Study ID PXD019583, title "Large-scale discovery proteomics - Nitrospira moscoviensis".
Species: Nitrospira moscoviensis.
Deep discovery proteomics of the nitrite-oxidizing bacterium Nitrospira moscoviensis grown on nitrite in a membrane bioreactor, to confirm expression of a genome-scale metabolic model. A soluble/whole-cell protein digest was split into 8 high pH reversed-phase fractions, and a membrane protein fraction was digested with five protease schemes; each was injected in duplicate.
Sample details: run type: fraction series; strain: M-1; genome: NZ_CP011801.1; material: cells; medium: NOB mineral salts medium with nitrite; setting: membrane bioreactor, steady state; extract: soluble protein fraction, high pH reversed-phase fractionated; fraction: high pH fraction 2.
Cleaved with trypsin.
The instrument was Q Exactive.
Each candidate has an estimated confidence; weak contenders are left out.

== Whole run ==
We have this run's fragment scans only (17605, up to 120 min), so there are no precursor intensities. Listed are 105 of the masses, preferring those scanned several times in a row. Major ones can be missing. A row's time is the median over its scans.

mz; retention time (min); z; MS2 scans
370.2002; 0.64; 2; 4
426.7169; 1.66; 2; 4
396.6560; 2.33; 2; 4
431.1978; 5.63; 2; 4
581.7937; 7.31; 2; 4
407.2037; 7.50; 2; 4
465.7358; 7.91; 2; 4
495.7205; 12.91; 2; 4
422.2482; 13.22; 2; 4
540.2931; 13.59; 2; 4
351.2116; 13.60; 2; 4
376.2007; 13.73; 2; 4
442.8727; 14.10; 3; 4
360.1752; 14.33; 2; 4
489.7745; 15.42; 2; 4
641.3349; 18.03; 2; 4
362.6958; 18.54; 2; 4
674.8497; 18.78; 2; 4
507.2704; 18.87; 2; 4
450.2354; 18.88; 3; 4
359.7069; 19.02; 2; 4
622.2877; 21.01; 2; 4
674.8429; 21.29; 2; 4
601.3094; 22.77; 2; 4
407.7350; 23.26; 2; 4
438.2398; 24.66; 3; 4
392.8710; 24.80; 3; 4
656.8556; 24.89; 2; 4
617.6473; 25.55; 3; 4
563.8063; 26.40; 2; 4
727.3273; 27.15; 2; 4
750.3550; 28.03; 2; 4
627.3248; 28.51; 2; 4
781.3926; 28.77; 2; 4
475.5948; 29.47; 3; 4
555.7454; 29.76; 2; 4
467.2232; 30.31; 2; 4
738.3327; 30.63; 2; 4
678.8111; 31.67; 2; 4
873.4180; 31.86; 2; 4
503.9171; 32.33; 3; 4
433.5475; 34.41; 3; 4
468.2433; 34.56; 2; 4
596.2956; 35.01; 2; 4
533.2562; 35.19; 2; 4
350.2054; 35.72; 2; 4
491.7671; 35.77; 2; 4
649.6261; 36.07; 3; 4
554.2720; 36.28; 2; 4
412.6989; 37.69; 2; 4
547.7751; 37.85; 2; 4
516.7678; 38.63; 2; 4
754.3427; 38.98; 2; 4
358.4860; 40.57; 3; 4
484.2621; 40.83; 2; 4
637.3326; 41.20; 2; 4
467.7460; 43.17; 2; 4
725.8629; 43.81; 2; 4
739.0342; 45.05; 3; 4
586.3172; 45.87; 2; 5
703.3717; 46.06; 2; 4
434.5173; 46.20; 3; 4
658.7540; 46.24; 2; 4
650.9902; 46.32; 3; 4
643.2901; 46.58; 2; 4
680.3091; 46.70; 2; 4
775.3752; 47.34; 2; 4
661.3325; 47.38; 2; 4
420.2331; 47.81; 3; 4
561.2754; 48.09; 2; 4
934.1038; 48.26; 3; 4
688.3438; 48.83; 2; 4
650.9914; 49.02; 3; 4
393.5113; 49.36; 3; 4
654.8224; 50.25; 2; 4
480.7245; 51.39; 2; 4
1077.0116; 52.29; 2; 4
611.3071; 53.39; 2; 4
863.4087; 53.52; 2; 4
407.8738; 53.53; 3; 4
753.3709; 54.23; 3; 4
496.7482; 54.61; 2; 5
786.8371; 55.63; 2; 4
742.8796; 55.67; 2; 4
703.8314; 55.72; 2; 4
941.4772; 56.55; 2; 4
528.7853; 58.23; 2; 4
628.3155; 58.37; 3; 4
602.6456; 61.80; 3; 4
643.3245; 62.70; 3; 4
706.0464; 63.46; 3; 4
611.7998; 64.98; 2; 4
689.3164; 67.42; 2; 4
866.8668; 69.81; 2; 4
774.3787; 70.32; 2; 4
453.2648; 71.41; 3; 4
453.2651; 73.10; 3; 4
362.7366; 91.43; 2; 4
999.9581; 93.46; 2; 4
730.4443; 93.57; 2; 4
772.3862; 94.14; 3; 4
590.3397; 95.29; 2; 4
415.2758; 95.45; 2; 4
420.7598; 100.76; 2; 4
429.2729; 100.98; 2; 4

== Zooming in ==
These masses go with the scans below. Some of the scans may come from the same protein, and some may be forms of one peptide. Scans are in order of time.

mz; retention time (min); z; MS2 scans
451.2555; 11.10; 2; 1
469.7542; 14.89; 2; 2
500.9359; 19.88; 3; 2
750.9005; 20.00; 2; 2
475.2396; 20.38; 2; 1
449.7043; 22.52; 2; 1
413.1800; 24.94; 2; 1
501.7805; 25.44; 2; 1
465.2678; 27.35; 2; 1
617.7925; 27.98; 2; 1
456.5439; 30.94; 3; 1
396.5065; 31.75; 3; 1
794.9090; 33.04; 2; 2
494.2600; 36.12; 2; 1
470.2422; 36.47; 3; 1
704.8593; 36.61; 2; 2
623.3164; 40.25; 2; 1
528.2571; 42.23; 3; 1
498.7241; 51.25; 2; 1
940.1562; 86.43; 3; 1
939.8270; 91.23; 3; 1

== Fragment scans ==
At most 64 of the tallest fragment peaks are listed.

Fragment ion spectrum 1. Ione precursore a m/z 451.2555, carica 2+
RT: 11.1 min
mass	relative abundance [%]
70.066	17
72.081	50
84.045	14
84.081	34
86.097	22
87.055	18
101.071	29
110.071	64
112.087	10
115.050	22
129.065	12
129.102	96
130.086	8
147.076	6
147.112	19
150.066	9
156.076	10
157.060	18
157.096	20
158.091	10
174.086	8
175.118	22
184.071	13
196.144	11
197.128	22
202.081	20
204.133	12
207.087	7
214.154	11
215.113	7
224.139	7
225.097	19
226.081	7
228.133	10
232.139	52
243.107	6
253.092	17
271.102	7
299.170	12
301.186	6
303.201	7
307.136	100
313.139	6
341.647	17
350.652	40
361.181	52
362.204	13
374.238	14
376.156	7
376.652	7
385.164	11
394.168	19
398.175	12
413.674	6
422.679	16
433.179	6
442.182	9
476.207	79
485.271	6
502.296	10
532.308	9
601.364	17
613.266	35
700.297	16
Match: QLQGISQK 90%
Labelled peaks:
m/z 147.112: y1 +K
m/z 362.204: y3 +SQ
m/z 532.308: y5 +GI
m/z 129.102: y1-H2O
m/z 130.086: y1-NH3
m/z 224.139: b2-H2O
m/z 101.071: a1
m/z 214.154: a2
m/z 84.045: immonium Q-NH3
m/z 84.081: immonium K-NH3
m/z 86.097: immonium L/I

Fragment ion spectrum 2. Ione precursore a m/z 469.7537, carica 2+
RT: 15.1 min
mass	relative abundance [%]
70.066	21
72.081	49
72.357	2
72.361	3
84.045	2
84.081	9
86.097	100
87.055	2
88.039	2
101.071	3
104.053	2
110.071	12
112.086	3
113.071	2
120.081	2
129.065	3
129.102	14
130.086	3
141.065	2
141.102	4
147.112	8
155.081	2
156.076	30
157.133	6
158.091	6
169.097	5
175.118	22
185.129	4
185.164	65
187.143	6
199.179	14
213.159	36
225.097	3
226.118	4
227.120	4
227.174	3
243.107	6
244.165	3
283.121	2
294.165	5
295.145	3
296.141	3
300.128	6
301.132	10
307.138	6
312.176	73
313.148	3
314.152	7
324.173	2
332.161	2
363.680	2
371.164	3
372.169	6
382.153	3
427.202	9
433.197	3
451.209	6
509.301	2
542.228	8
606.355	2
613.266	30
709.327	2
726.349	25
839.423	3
Match: VLIADDHR 99%
Labelled peaks:
m/z 175.118: y1 +R
m/z 312.176: y2 +H
m/z 427.202: y3 +D
m/z 542.228: y4 +D
m/z 613.266: y5 +A
m/z 307.138: y5++
m/z 726.349: y6 +I
m/z 363.680: y6++
m/z 213.159: b2 +VL
m/z 158.091: y1-NH3
m/z 294.165: y2-H2O
m/z 709.327: y6-NH3
m/z 185.164: a2
m/z 157.133: int(IA-CO)
m/z 185.129: int(IA)
m/z 199.179: int(LI-CO)
m/z 227.174: int(LI)
m/z 72.081: immonium V
m/z 86.097: immonium L/I
m/z 88.039: immonium D
m/z 110.071: immonium H
m/z 112.086: immonium R-NH3

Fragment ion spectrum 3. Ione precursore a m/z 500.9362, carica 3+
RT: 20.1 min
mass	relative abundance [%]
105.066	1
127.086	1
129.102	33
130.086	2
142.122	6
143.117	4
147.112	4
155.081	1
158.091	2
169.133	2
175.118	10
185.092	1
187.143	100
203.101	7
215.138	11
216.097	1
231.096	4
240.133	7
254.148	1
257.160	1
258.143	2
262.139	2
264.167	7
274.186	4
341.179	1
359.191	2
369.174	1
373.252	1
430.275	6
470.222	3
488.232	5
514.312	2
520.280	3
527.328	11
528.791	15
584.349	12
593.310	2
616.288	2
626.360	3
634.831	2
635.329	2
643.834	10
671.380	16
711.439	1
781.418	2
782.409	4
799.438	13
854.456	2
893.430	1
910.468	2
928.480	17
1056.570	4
Match: TITEKEQSGPGVVR 99%
Labelled peaks:
m/z 175.118: y1 +R
m/z 274.186: y2 +V
m/z 373.252: y3 +V
m/z 430.275: y4 +G
m/z 527.328: y5 +P
m/z 264.167: y5++
m/z 584.349: y6 +G
m/z 671.380: y7 +S
m/z 799.438: y8 +Q
m/z 928.480: y9 +E
m/z 1056.570: y10 +K
m/z 528.791: y10++
m/z 593.310: y11++ +E
m/z 643.834: y12++ +T
m/z 215.138: b2 +TI
m/z 158.091: y1-NH3
m/z 257.160: y2-NH3
m/z 782.409: y8-NH3
m/z 910.468: y9-H2O
m/z 520.280: y10-NH3++
m/z 634.831: y12-H2O++
m/z 187.143: a2
m/z 127.086: int(GP-CO)
m/z 155.081: int(GP)
m/z 203.101: int(TE-CO)
m/z 216.097: int(QS)
m/z 231.096: int(TE)
m/z 240.133: int(EK-H2O)
m/z 254.148: int(PGV)
m/z 258.143: int(EK)
m/z 341.179: int(TEK-H2O)
m/z 359.191: int(TEK)
m/z 488.232: int(TEKE)
m/z 635.329: y12-H2O++ iso1

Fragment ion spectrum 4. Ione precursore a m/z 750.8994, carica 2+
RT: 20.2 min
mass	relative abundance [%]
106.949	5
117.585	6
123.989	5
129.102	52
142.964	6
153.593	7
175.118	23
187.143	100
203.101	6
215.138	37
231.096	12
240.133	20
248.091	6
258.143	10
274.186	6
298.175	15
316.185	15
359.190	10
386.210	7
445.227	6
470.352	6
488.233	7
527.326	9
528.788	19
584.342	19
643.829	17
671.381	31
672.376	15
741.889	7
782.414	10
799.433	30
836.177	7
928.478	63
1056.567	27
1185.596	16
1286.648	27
The same neutral mass as scan 3, in a different charge state and at about the same time. Recurring here: scan 3's y5, y6, y7, y8, y9, y10, y10++ and y12++.
Match: TITEKEQSGPGVVR 99%
Labelled peaks:
m/z 175.118: y1 +R
m/z 274.186: y2 +V
m/z 527.326: y5 +PGV
m/z 584.342: y6 +G
m/z 671.381: y7 +S
m/z 799.433: y8 +Q
m/z 928.478: y9 +E
m/z 1056.567: y10 +K
m/z 528.788: y10++
m/z 1185.596: y11 +E
m/z 1286.648: y12 +T
m/z 643.829: y12++
m/z 215.138: b2 +TI
m/z 316.185: b3 +T
m/z 445.227: b4 +E
m/z 782.414: y8-NH3
m/z 298.175: b3-H2O
m/z 187.143: a2
m/z 741.889: p-H2O++
m/z 203.101: int(TE-CO)
m/z 231.096: int(TE)
m/z 240.133: int(EK-H2O)
m/z 258.143: int(EK)
m/z 359.190: int(TEK)
m/z 488.233: int(TEKE)

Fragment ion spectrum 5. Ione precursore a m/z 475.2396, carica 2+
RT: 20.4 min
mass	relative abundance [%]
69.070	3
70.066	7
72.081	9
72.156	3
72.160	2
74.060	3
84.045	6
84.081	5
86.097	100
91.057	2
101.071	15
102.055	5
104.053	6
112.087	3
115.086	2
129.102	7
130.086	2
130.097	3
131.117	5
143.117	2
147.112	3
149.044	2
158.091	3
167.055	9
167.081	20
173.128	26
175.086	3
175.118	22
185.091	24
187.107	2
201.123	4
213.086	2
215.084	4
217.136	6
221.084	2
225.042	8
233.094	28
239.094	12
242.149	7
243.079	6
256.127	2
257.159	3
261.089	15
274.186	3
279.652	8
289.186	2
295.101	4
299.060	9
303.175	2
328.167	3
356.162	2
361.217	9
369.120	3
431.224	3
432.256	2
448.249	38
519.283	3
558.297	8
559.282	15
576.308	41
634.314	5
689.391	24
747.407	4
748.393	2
Match: EMIQSSVR 99%
Labelled peaks:
m/z 175.118: y1 +R
m/z 274.186: y2 +V
m/z 361.217: y3 +S
m/z 448.249: y4 +S
m/z 576.308: y5 +Q
m/z 689.391: y6 +I
m/z 261.089: b2 +EM
m/z 158.091: y1-NH3
m/z 257.159: y2-NH3
m/z 431.224: y4-NH3
m/z 558.297: y5-H2O
m/z 559.282: y5-NH3
m/z 279.652: y5-H2O++
m/z 243.079: b2-H2O
m/z 356.162: b3-H2O
m/z 102.055: a1
m/z 233.094: a2
m/z 187.107: int(SV)
m/z 242.149: int(IQ)
m/z 72.081: immonium V
m/z 84.045: immonium E-H2O
m/z 86.097: immonium L/I
m/z 101.071: immonium Q
m/z 104.053: immonium M
m/z 112.087: immonium R-NH3

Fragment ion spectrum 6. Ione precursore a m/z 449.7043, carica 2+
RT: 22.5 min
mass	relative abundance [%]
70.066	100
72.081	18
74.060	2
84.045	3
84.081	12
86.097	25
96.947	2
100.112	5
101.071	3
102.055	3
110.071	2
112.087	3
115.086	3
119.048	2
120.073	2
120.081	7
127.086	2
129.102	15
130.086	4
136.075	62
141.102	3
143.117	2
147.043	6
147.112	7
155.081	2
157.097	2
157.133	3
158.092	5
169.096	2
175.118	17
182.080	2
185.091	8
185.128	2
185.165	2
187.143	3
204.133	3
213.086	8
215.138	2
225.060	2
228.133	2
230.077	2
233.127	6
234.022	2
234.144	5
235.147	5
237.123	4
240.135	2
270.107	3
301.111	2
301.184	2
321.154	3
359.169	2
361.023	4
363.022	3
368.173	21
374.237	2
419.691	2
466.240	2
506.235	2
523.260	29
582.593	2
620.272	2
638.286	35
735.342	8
Match: YPDGGAYR 99%
Labelled peaks:
m/z 175.118: y1 +R
m/z 466.240: y4 +GAY
m/z 523.260: y5 +G
m/z 638.286: y6 +D
m/z 735.342: y7 +P
m/z 368.173: y7++
m/z 158.092: y1-NH3
m/z 321.154: y2-NH3
m/z 506.235: y5-NH3
m/z 620.272: y6-H2O
m/z 359.169: y7-H2O++
m/z 233.127: a2
m/z 185.091: int(PD-CO)
m/z 213.086: int(PD)
m/z 230.077: int(DGG)
m/z 270.107: int(PDG)
m/z 301.111: int(DGGA)
m/z 70.066: immonium P
m/z 112.087: immonium R-NH3
m/z 136.075: immonium Y

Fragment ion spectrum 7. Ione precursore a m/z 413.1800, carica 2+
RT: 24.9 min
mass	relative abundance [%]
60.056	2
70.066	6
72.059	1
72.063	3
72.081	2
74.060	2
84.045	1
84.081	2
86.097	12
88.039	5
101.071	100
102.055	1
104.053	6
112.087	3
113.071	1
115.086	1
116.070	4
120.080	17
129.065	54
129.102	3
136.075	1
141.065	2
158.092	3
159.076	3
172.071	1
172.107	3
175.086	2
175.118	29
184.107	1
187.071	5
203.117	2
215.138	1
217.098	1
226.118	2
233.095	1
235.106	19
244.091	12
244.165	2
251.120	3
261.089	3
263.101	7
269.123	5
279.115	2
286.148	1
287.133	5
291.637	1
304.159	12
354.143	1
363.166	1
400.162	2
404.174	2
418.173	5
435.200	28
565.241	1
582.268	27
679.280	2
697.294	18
Match: GADFMER 99%
Labelled peaks:
m/z 175.118: y1 +R
m/z 304.159: y2 +E
m/z 435.200: y3 +M
m/z 582.268: y4 +F
m/z 291.637: y4++
m/z 697.294: y5 +D
m/z 129.065: b2 +GA
m/z 244.091: b3 +D
m/z 158.092: y1-NH3
m/z 286.148: y2-H2O
m/z 287.133: y2-NH3
m/z 418.173: y3-NH3
m/z 565.241: y4-NH3
m/z 679.280: y5-H2O
m/z 101.071: a2
m/z 404.174: p-H2O++
m/z 159.076: int(AD-CO)
m/z 187.071: int(AD)
m/z 233.095: int(ME-CO)
m/z 235.106: int(DF-CO)
m/z 251.120: int(FM-CO)
m/z 261.089: int(ME)
m/z 263.101: int(DF)
m/z 279.115: int(FM)
m/z 84.045: immonium E-H2O
m/z 88.039: immonium D
m/z 102.055: immonium E
m/z 104.053: immonium M
m/z 112.087: immonium R-NH3
m/z 120.080: immonium F

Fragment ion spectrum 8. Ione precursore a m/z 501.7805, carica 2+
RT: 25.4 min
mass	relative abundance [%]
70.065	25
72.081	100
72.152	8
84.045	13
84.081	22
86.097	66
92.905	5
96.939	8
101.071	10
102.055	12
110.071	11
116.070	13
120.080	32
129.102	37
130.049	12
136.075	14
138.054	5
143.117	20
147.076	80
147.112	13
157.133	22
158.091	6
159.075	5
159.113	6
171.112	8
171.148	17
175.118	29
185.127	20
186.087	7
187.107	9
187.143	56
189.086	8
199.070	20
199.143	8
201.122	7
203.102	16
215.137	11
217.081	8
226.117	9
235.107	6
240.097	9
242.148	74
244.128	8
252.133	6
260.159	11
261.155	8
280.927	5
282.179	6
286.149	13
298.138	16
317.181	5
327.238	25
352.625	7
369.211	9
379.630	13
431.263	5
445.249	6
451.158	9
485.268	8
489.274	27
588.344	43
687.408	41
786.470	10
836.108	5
Match: ESVVVTNVR 99%
Labelled peaks:
m/z 175.118: y1 +R
m/z 489.274: y4 +TNV
m/z 588.344: y5 +V
m/z 687.408: y6 +V
m/z 786.470: y7 +V
m/z 217.081: b2 +ES
m/z 158.091: y1-NH3
m/z 199.070: b2-H2O
m/z 298.138: b3-H2O
m/z 102.055: a1
m/z 189.086: a2
m/z 72.081: immonium V
m/z 84.045: immonium E-H2O

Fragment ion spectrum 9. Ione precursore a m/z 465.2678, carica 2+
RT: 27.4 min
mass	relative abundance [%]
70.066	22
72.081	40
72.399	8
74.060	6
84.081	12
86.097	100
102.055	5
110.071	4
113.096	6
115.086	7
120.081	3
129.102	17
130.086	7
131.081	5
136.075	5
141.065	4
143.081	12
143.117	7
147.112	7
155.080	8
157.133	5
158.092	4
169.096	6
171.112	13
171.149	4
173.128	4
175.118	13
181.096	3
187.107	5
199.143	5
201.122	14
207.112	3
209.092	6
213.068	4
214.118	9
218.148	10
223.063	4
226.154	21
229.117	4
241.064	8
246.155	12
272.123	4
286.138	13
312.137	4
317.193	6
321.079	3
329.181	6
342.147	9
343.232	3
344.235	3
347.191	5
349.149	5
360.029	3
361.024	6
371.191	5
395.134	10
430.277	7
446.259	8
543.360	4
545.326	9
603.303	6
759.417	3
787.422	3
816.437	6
Match: LGDVVVEAK 99%
Labelled peaks:
m/z 147.112: y1 +K
m/z 218.148: y2 +A
m/z 347.191: y3 +E
m/z 446.259: y4 +V
m/z 545.326: y5 +V
m/z 759.417: y7 +DV
m/z 816.437: y8 +G
m/z 171.112: b2 +LG
m/z 286.138: b3 +D
m/z 129.102: y1-H2O
m/z 130.086: y1-NH3
m/z 201.122: y2-NH3
m/z 329.181: y3-H2O
m/z 143.117: a2
m/z 171.149: int(VV-CO)
m/z 199.143: int(VV)
m/z 229.117: int(VE)
m/z 272.123: int(GDV)
m/z 371.191: int(GDVV)
m/z 72.081: immonium V
m/z 84.081: immonium K-NH3
m/z 86.097: immonium L/I
m/z 102.055: immonium E

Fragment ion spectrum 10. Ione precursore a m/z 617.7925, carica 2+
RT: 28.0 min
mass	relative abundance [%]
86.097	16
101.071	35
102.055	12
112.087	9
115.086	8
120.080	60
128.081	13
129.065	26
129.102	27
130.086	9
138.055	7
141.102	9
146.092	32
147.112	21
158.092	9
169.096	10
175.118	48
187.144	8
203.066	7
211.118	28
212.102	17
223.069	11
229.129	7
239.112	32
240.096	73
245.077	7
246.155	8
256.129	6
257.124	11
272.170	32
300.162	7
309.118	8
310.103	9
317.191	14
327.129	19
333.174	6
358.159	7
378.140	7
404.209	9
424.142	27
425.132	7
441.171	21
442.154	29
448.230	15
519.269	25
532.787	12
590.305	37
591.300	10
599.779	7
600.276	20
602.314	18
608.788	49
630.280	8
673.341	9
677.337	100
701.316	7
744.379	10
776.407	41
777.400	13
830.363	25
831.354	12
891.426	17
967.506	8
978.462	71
Match: QQSDVSAAMAAR 99%
Labelled peaks:
m/z 175.118: y1 +R
m/z 246.155: y2 +A
m/z 317.191: y3 +A
m/z 448.230: y4 +M
m/z 519.269: y5 +A
m/z 590.305: y6 +A
m/z 677.337: y7 +S
m/z 776.407: y8 +V
m/z 891.426: y9 +D
m/z 978.462: y10 +S
m/z 257.124: b2 +QQ
m/z 158.092: y1-NH3
m/z 300.162: y3-NH3
m/z 239.112: b2-H2O
m/z 240.096: b2-NH3
m/z 327.129: b3-NH3
m/z 441.171: b4-H2O
m/z 442.154: b4-NH3
m/z 101.071: a1
m/z 229.129: a2
m/z 608.788: p-H2O++
m/z 203.066: int(SD)
m/z 112.087: immonium R-NH3
Another precursor seems to contribute: SQREEAEFQAAPTAGEK (3+, m/z 616.96): y1 147.112, y3 333.174, y4 404.209, y6 602.314, b5 630.280, b6 701.316, b7 830.363

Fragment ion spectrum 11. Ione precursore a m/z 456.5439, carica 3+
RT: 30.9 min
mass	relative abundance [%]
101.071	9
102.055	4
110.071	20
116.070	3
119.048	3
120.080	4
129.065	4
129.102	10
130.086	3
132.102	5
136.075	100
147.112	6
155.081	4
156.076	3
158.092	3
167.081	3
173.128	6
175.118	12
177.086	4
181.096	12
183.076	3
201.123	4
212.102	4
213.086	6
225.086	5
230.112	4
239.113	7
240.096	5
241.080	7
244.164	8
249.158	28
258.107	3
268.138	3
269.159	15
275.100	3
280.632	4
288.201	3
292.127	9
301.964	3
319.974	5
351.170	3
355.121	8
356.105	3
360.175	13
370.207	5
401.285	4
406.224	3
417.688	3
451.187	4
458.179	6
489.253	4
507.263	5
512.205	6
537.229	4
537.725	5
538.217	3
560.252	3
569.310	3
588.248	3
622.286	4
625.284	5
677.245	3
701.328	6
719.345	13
Match: LYQEDPDHTHI 99%
Labelled peaks:
m/z 132.102: y1 +I
m/z 269.159: y2 +H
m/z 370.207: y3 +T
m/z 507.263: y4 +H
m/z 622.286: y5 +D
m/z 719.345: y6 +P
m/z 360.175: y6++
m/z 417.688: y7++ +D
m/z 489.253: y4-H2O
m/z 701.328: y6-H2O
m/z 351.170: y6-H2O++
m/z 537.229: y9-H2O++
m/z 537.725: y9-NH3++
m/z 249.158: a2
m/z 213.086: int(DP)
m/z 230.112: int(QE-CO)
m/z 239.113: int(HT)
m/z 240.096: int(QE-H2O)
m/z 258.107: int(QE)
m/z 292.127: int(YQ)
m/z 588.248: int(PDHTH)
m/z 101.071: immonium Q
m/z 102.055: immonium E
m/z 110.071: immonium H
m/z 136.075: immonium Y

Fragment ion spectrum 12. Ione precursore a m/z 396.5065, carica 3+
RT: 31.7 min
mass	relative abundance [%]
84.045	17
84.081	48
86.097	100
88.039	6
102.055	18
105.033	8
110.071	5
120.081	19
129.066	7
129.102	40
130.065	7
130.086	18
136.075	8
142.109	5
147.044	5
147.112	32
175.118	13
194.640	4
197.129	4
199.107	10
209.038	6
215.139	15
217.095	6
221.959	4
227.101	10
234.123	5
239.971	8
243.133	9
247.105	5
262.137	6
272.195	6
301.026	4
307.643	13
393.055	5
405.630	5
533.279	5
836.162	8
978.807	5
Match: none found

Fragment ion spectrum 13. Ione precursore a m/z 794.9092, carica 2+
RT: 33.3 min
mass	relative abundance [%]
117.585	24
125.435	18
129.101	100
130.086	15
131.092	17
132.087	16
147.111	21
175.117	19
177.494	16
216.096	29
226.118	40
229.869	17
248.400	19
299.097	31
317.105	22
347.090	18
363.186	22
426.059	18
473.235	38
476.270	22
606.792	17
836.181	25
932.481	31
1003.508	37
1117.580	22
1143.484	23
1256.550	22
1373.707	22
Match: TNKEIANNLDLSEK 99%
Labelled peaks:
m/z 147.111: y1 +K
m/z 363.186: y3 +SE
m/z 476.270: y4 +L
m/z 932.481: y8
m/z 1003.508: y9 +A
m/z 1373.707: y12 +KEI
m/z 216.096: b2 +TN
m/z 473.235: b4 +KE
m/z 129.101: y1-H2O
m/z 130.086: y1-NH3

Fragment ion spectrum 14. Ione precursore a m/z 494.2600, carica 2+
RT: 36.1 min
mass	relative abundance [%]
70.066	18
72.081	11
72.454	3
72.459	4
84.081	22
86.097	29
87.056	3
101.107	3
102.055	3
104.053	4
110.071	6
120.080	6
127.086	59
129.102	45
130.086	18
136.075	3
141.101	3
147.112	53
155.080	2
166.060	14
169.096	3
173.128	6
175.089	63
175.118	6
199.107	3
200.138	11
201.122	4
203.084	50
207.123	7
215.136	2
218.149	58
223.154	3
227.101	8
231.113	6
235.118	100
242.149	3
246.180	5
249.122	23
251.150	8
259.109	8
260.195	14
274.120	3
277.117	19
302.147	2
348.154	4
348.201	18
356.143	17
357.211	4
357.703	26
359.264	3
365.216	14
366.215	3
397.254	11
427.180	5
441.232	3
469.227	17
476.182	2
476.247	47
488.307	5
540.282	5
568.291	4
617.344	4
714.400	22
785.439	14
Match: AMAPEELVK 99%
Labelled peaks:
m/z 147.112: y1 +K
m/z 246.180: y2 +V
m/z 359.264: y3 +L
m/z 488.307: y4 +E
m/z 617.344: y5 +E
m/z 714.400: y6 +P
m/z 357.703: y6++
m/z 785.439: y7 +A
m/z 203.084: b2 +AM
m/z 274.120: b3 +A
m/z 129.102: y1-H2O
m/z 130.086: y1-NH3
m/z 175.089: a2
m/z 356.143: int(PEE)
m/z 427.180: int(APEE)
m/z 469.227: int(PEEL)
m/z 568.291: int(PEELV)
m/z 70.066: immonium P
m/z 72.081: immonium V
m/z 84.081: immonium K-NH3
m/z 86.097: immonium L/I
m/z 101.107: immonium K
m/z 102.055: immonium E
m/z 104.053: immonium M

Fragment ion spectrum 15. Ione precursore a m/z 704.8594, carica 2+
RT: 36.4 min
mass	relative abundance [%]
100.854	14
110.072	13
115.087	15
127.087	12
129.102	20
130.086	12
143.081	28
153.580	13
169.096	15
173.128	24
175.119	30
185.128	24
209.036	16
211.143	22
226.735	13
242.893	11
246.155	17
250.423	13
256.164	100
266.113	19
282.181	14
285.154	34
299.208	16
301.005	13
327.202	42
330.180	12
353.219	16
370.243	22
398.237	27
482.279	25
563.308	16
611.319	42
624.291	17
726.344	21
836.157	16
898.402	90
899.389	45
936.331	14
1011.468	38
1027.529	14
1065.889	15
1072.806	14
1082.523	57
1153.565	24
Match: AALAALGDDEHVAR 99%
Labelled peaks:
m/z 175.119: y1 +R
m/z 246.155: y2 +A
m/z 482.279: y4 +HV
m/z 611.319: y5 +E
m/z 726.344: y6 +D
m/z 898.402: y8 +GD
m/z 1011.468: y9 +L
m/z 1082.523: y10 +A
m/z 1153.565: y11 +A
m/z 143.081: b2 +AA
m/z 256.164: b3 +L
m/z 327.202: b4 +A
m/z 398.237: b5 +A
m/z 115.087: a2
m/z 299.208: a4
m/z 370.243: a5
m/z 185.128: int(AL)
m/z 110.072: immonium H

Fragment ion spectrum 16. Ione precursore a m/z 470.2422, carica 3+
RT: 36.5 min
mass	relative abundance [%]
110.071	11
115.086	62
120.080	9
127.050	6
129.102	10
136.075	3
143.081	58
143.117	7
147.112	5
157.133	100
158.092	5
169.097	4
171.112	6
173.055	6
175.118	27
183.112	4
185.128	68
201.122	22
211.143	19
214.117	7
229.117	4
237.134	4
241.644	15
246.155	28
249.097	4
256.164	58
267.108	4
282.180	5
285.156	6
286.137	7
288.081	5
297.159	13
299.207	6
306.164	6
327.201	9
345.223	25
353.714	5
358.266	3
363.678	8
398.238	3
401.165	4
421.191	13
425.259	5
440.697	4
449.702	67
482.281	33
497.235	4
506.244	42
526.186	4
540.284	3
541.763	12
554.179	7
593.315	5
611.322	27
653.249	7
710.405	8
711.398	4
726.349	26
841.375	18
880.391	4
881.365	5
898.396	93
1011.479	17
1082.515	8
The same neutral mass as scan 15, in a different charge state and at about the same time. Recurring here: that scan's y1, y2, y4, y5, y6, y8, y9 and y10.
Match: AALAALGDDEHVAR 99%
Labelled peaks:
m/z 175.118: y1 +R
m/z 246.155: y2 +A
m/z 345.223: y3 +V
m/z 482.281: y4 +H
m/z 241.644: y4++
m/z 611.322: y5 +E
m/z 306.164: y5++
m/z 726.349: y6 +D
m/z 363.678: y6++
m/z 841.375: y7 +D
m/z 421.191: y7++
m/z 898.396: y8 +G
m/z 449.702: y8++
m/z 1011.479: y9 +L
m/z 506.244: y9++
m/z 1082.515: y10 +A
m/z 541.763: y10++
m/z 143.081: b2 +AA
m/z 256.164: b3 +L
m/z 327.201: b4 +A
m/z 398.238: b5 +A
m/z 158.092: y1-NH3
m/z 593.315: y5-H2O
m/z 297.159: y5-H2O++
m/z 880.391: y8-H2O
m/z 881.365: y8-NH3
m/z 440.697: y8-H2O++
m/z 497.235: y9-H2O++
m/z 115.086: a2
m/z 299.207: a4
m/z 143.117: int(LG-CO)
m/z 157.133: int(AL-CO)
m/z 171.112: int(LG)
m/z 173.055: int(GD)
m/z 185.128: int(AL)
m/z 237.134: int(HV)
m/z 249.097: int(EH-H2O)
m/z 267.108: int(EH)
m/z 286.137: int(LGD)
m/z 288.081: int(GDD)
m/z 401.165: int(LGDD)
m/z 110.071: immonium H

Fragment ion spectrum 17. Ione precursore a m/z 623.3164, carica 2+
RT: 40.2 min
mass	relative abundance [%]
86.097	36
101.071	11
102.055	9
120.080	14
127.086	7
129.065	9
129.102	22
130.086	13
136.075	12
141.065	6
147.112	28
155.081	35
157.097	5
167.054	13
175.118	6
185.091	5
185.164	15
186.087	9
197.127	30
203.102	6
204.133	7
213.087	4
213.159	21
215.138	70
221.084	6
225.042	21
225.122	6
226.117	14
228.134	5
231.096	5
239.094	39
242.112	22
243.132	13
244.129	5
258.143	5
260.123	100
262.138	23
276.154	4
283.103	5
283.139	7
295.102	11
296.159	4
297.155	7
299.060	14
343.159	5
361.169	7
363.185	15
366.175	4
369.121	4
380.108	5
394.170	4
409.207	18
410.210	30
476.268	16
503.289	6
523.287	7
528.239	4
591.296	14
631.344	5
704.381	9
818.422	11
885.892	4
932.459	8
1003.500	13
Compared with scan 13, the neutral mass is about 343.19 Da lighter. The peaks in common include that scan's y1, y3, y4 and y9.
Match: EIANNLDLSEK 99%
Labelled peaks:
m/z 147.112: y1 +K
m/z 276.154: y2 +E
m/z 363.185: y3 +S
m/z 476.268: y4 +L
m/z 591.296: y5 +D
m/z 704.381: y6 +L
m/z 818.422: y7 +N
m/z 932.459: y8 +N
m/z 1003.500: y9 +A
m/z 243.132: b2 +EI
m/z 129.102: y1-H2O
m/z 130.086: y1-NH3
m/z 258.143: y2-H2O
m/z 225.122: b2-H2O
m/z 296.159: b3-H2O
m/z 102.055: a1
m/z 215.138: a2
m/z 343.159: int(NLD)
m/z 86.097: immonium L/I

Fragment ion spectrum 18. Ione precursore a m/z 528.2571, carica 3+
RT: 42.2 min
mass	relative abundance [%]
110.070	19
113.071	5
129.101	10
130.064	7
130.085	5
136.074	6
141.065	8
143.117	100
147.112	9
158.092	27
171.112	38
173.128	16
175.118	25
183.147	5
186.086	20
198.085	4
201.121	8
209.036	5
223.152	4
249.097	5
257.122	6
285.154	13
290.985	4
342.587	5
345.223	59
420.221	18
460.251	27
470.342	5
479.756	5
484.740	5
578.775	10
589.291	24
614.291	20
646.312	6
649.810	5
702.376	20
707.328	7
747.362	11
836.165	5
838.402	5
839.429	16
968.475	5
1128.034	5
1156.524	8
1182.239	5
Match: AVNAAGMEHIEN(+0.98)GLR 99%
Labelled peaks:
m/z 175.118: y1 +R
m/z 345.223: y3 +GL
m/z 460.251: y4 +N(+0.98)
m/z 589.291: y5 +E
m/z 702.376: y6 +I
m/z 839.429: y7 +H
m/z 420.221: y7++
m/z 968.475: y8 +E
m/z 484.740: y8++
m/z 1156.524: y10 +GM
m/z 578.775: y10++
m/z 614.291: y11++ +A
m/z 649.810: y12++ +A
m/z 171.112: b2 +AV
m/z 285.154: b3 +N
m/z 158.092: y1-NH3
m/z 747.362: y14-H2O++
m/z 143.117: a2
m/z 186.086: int(NA)
m/z 257.122: int(NAA)
m/z 110.070: immonium H

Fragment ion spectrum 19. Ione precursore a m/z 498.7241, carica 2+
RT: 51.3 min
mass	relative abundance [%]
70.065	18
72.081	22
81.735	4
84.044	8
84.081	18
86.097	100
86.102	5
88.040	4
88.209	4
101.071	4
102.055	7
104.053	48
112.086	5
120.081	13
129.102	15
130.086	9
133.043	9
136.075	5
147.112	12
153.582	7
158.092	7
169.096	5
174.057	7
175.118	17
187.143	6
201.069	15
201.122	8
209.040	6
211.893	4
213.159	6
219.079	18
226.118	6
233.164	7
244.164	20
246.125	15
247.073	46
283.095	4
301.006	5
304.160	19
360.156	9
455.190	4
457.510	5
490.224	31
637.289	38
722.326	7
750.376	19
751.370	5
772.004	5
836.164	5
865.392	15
Match: MDLFGEER 99%
Labelled peaks:
m/z 175.118: y1 +R
m/z 304.160: y2 +E
m/z 490.224: y4 +GE
m/z 637.289: y5 +F
m/z 750.376: y6 +L
m/z 865.392: y7 +D
m/z 247.073: b2 +MD
m/z 360.156: b3 +L
m/z 158.092: y1-NH3
m/z 219.079: a2
m/z 84.044: immonium E-H2O
m/z 86.097: immonium L/I
m/z 88.040: immonium D
m/z 102.055: immonium E
m/z 104.053: immonium M
m/z 112.086: immonium R-NH3
m/z 120.081: immonium F

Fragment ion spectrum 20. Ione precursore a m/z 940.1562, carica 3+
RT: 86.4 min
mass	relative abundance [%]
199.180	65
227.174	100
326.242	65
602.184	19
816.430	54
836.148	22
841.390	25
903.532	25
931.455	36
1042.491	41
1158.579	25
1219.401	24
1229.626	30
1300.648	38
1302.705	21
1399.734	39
Match: ILVLTSYAEDNTVVAAVQN(+0.98)GAHGYALK 90%
Labelled peaks:
m/z 816.430: y8
m/z 931.455: y9 +N(+0.98)
m/z 1158.579: y11 +VQ
m/z 1229.626: y12 +A
m/z 1300.648: y13 +A
m/z 1399.734: y14 +V
m/z 227.174: b2 +IL
m/z 326.242: b3 +V
m/z 1042.491: y10-NH3
m/z 199.180: a2

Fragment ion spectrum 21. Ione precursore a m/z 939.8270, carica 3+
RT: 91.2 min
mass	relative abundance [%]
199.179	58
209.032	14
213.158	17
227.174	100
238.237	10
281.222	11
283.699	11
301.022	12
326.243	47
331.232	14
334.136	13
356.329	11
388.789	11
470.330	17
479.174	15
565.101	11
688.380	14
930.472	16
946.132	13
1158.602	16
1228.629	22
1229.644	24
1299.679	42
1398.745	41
Relative to scan 20, the neutral mass is about 0.99 Da lighter. Recurring here: scan 20's b2 and b3. Shifted by that mass: scan 20's y9 to 930.472, y12 to 1228.629, y13 to 1299.679, y14 to 1398.745.
Match: ILVLTSYAEDNTVVAAVQNGAHGYALK 90%
Labelled peaks:
m/z 331.232: y3 +ALK
m/z 688.380: y6 +HGY
m/z 930.472: y9 +NGA
m/z 1228.629: y12 +AVQ
m/z 1299.679: y13 +A
m/z 1398.745: y14 +V
m/z 227.174: b2 +IL
m/z 326.243: b3 +V
m/z 199.179: a2
m/z 213.158: int(LV)
m/z 479.174: int(YAED)

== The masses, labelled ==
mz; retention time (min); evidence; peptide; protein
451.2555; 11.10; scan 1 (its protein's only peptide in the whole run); QLQGISQK; Putative HTH-type transcriptional regulator YtfH (A0A0K2GBN6) (rests on one peptide)
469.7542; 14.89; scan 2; VLIADDHR; liaR
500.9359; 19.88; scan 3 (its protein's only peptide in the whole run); TITEKEQSGPGVVR; 2-dehydropantoate 2-reductase (A0A0K2GDD7) (rests on one peptide)
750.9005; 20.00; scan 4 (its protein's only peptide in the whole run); TITEKEQSGPGVVR; 2-dehydropantoate 2-reductase (A0A0K2GDD7) (rests on one peptide)
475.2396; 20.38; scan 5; EMIQSSVR; Tetratricopeptide repeat protein (A0A0K2G7J6)
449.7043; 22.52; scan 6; YPDGGAYR; hisC
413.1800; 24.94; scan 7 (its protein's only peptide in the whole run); GADFMER; nuoC (rests on one peptide)
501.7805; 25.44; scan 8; ESVVVTNVR; trmE
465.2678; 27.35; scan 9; LGDVVVEAK; yjjK
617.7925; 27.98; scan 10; QQSDVSAAMAAR; Tetratricopeptide repeat protein (A0A0K2G7J6)
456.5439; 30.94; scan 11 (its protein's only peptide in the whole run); LYQEDPDHTHI; nadD (rests on one peptide)
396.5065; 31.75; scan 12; unknown; -
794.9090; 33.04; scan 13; TNKEIANNLDLSEK; liaR
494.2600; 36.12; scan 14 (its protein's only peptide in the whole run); AMAPEELVK; Response regulator, LuxR family (A0A0K2GHE4) (rests on one peptide)
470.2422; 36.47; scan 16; AALAALGDDEHVAR; hisC
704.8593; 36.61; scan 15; AALAALGDDEHVAR; hisC
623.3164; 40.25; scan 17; EIANNLDLSEK; liaR
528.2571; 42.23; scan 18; AVNAAGMEHIEN(+0.98)GLR; hisC
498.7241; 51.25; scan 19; MDLFGEER; trmE
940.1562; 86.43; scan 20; ILVLTSYAEDNTVVAAVQN(+0.98)GAHGYALK; devR
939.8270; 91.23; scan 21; ILVLTSYAEDNTVVAAVQNGAHGYALK; devR

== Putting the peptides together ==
- Scans 2, 13 and 17: 3 peptides of Transcriptional regulatory protein LiaR (liaR, A0A0K2G7I0). These scans cover residues 6-13 and 173-186 of its 223 residues.
- Scans 5 and 10: 2 peptides of Tetratricopeptide repeat protein (NITMOv2_0142, A0A0K2G7J6). These scans cover residues 124-143 of its 177 residues.
- Scans 6, 15, 16 and 18: 3 peptides of Histidinol-phosphate aminotransferase (hisC, A0A0K2G736). These scans cover residues 63-70, 262-275 and 278-292 of its 358 residues.
- Scans 8 and 19: 2 peptides of tRNA modification GTPase MnmE (trmE, A0A0K2G715). These scans cover residues 350-357 and 404-412 of its 475 residues.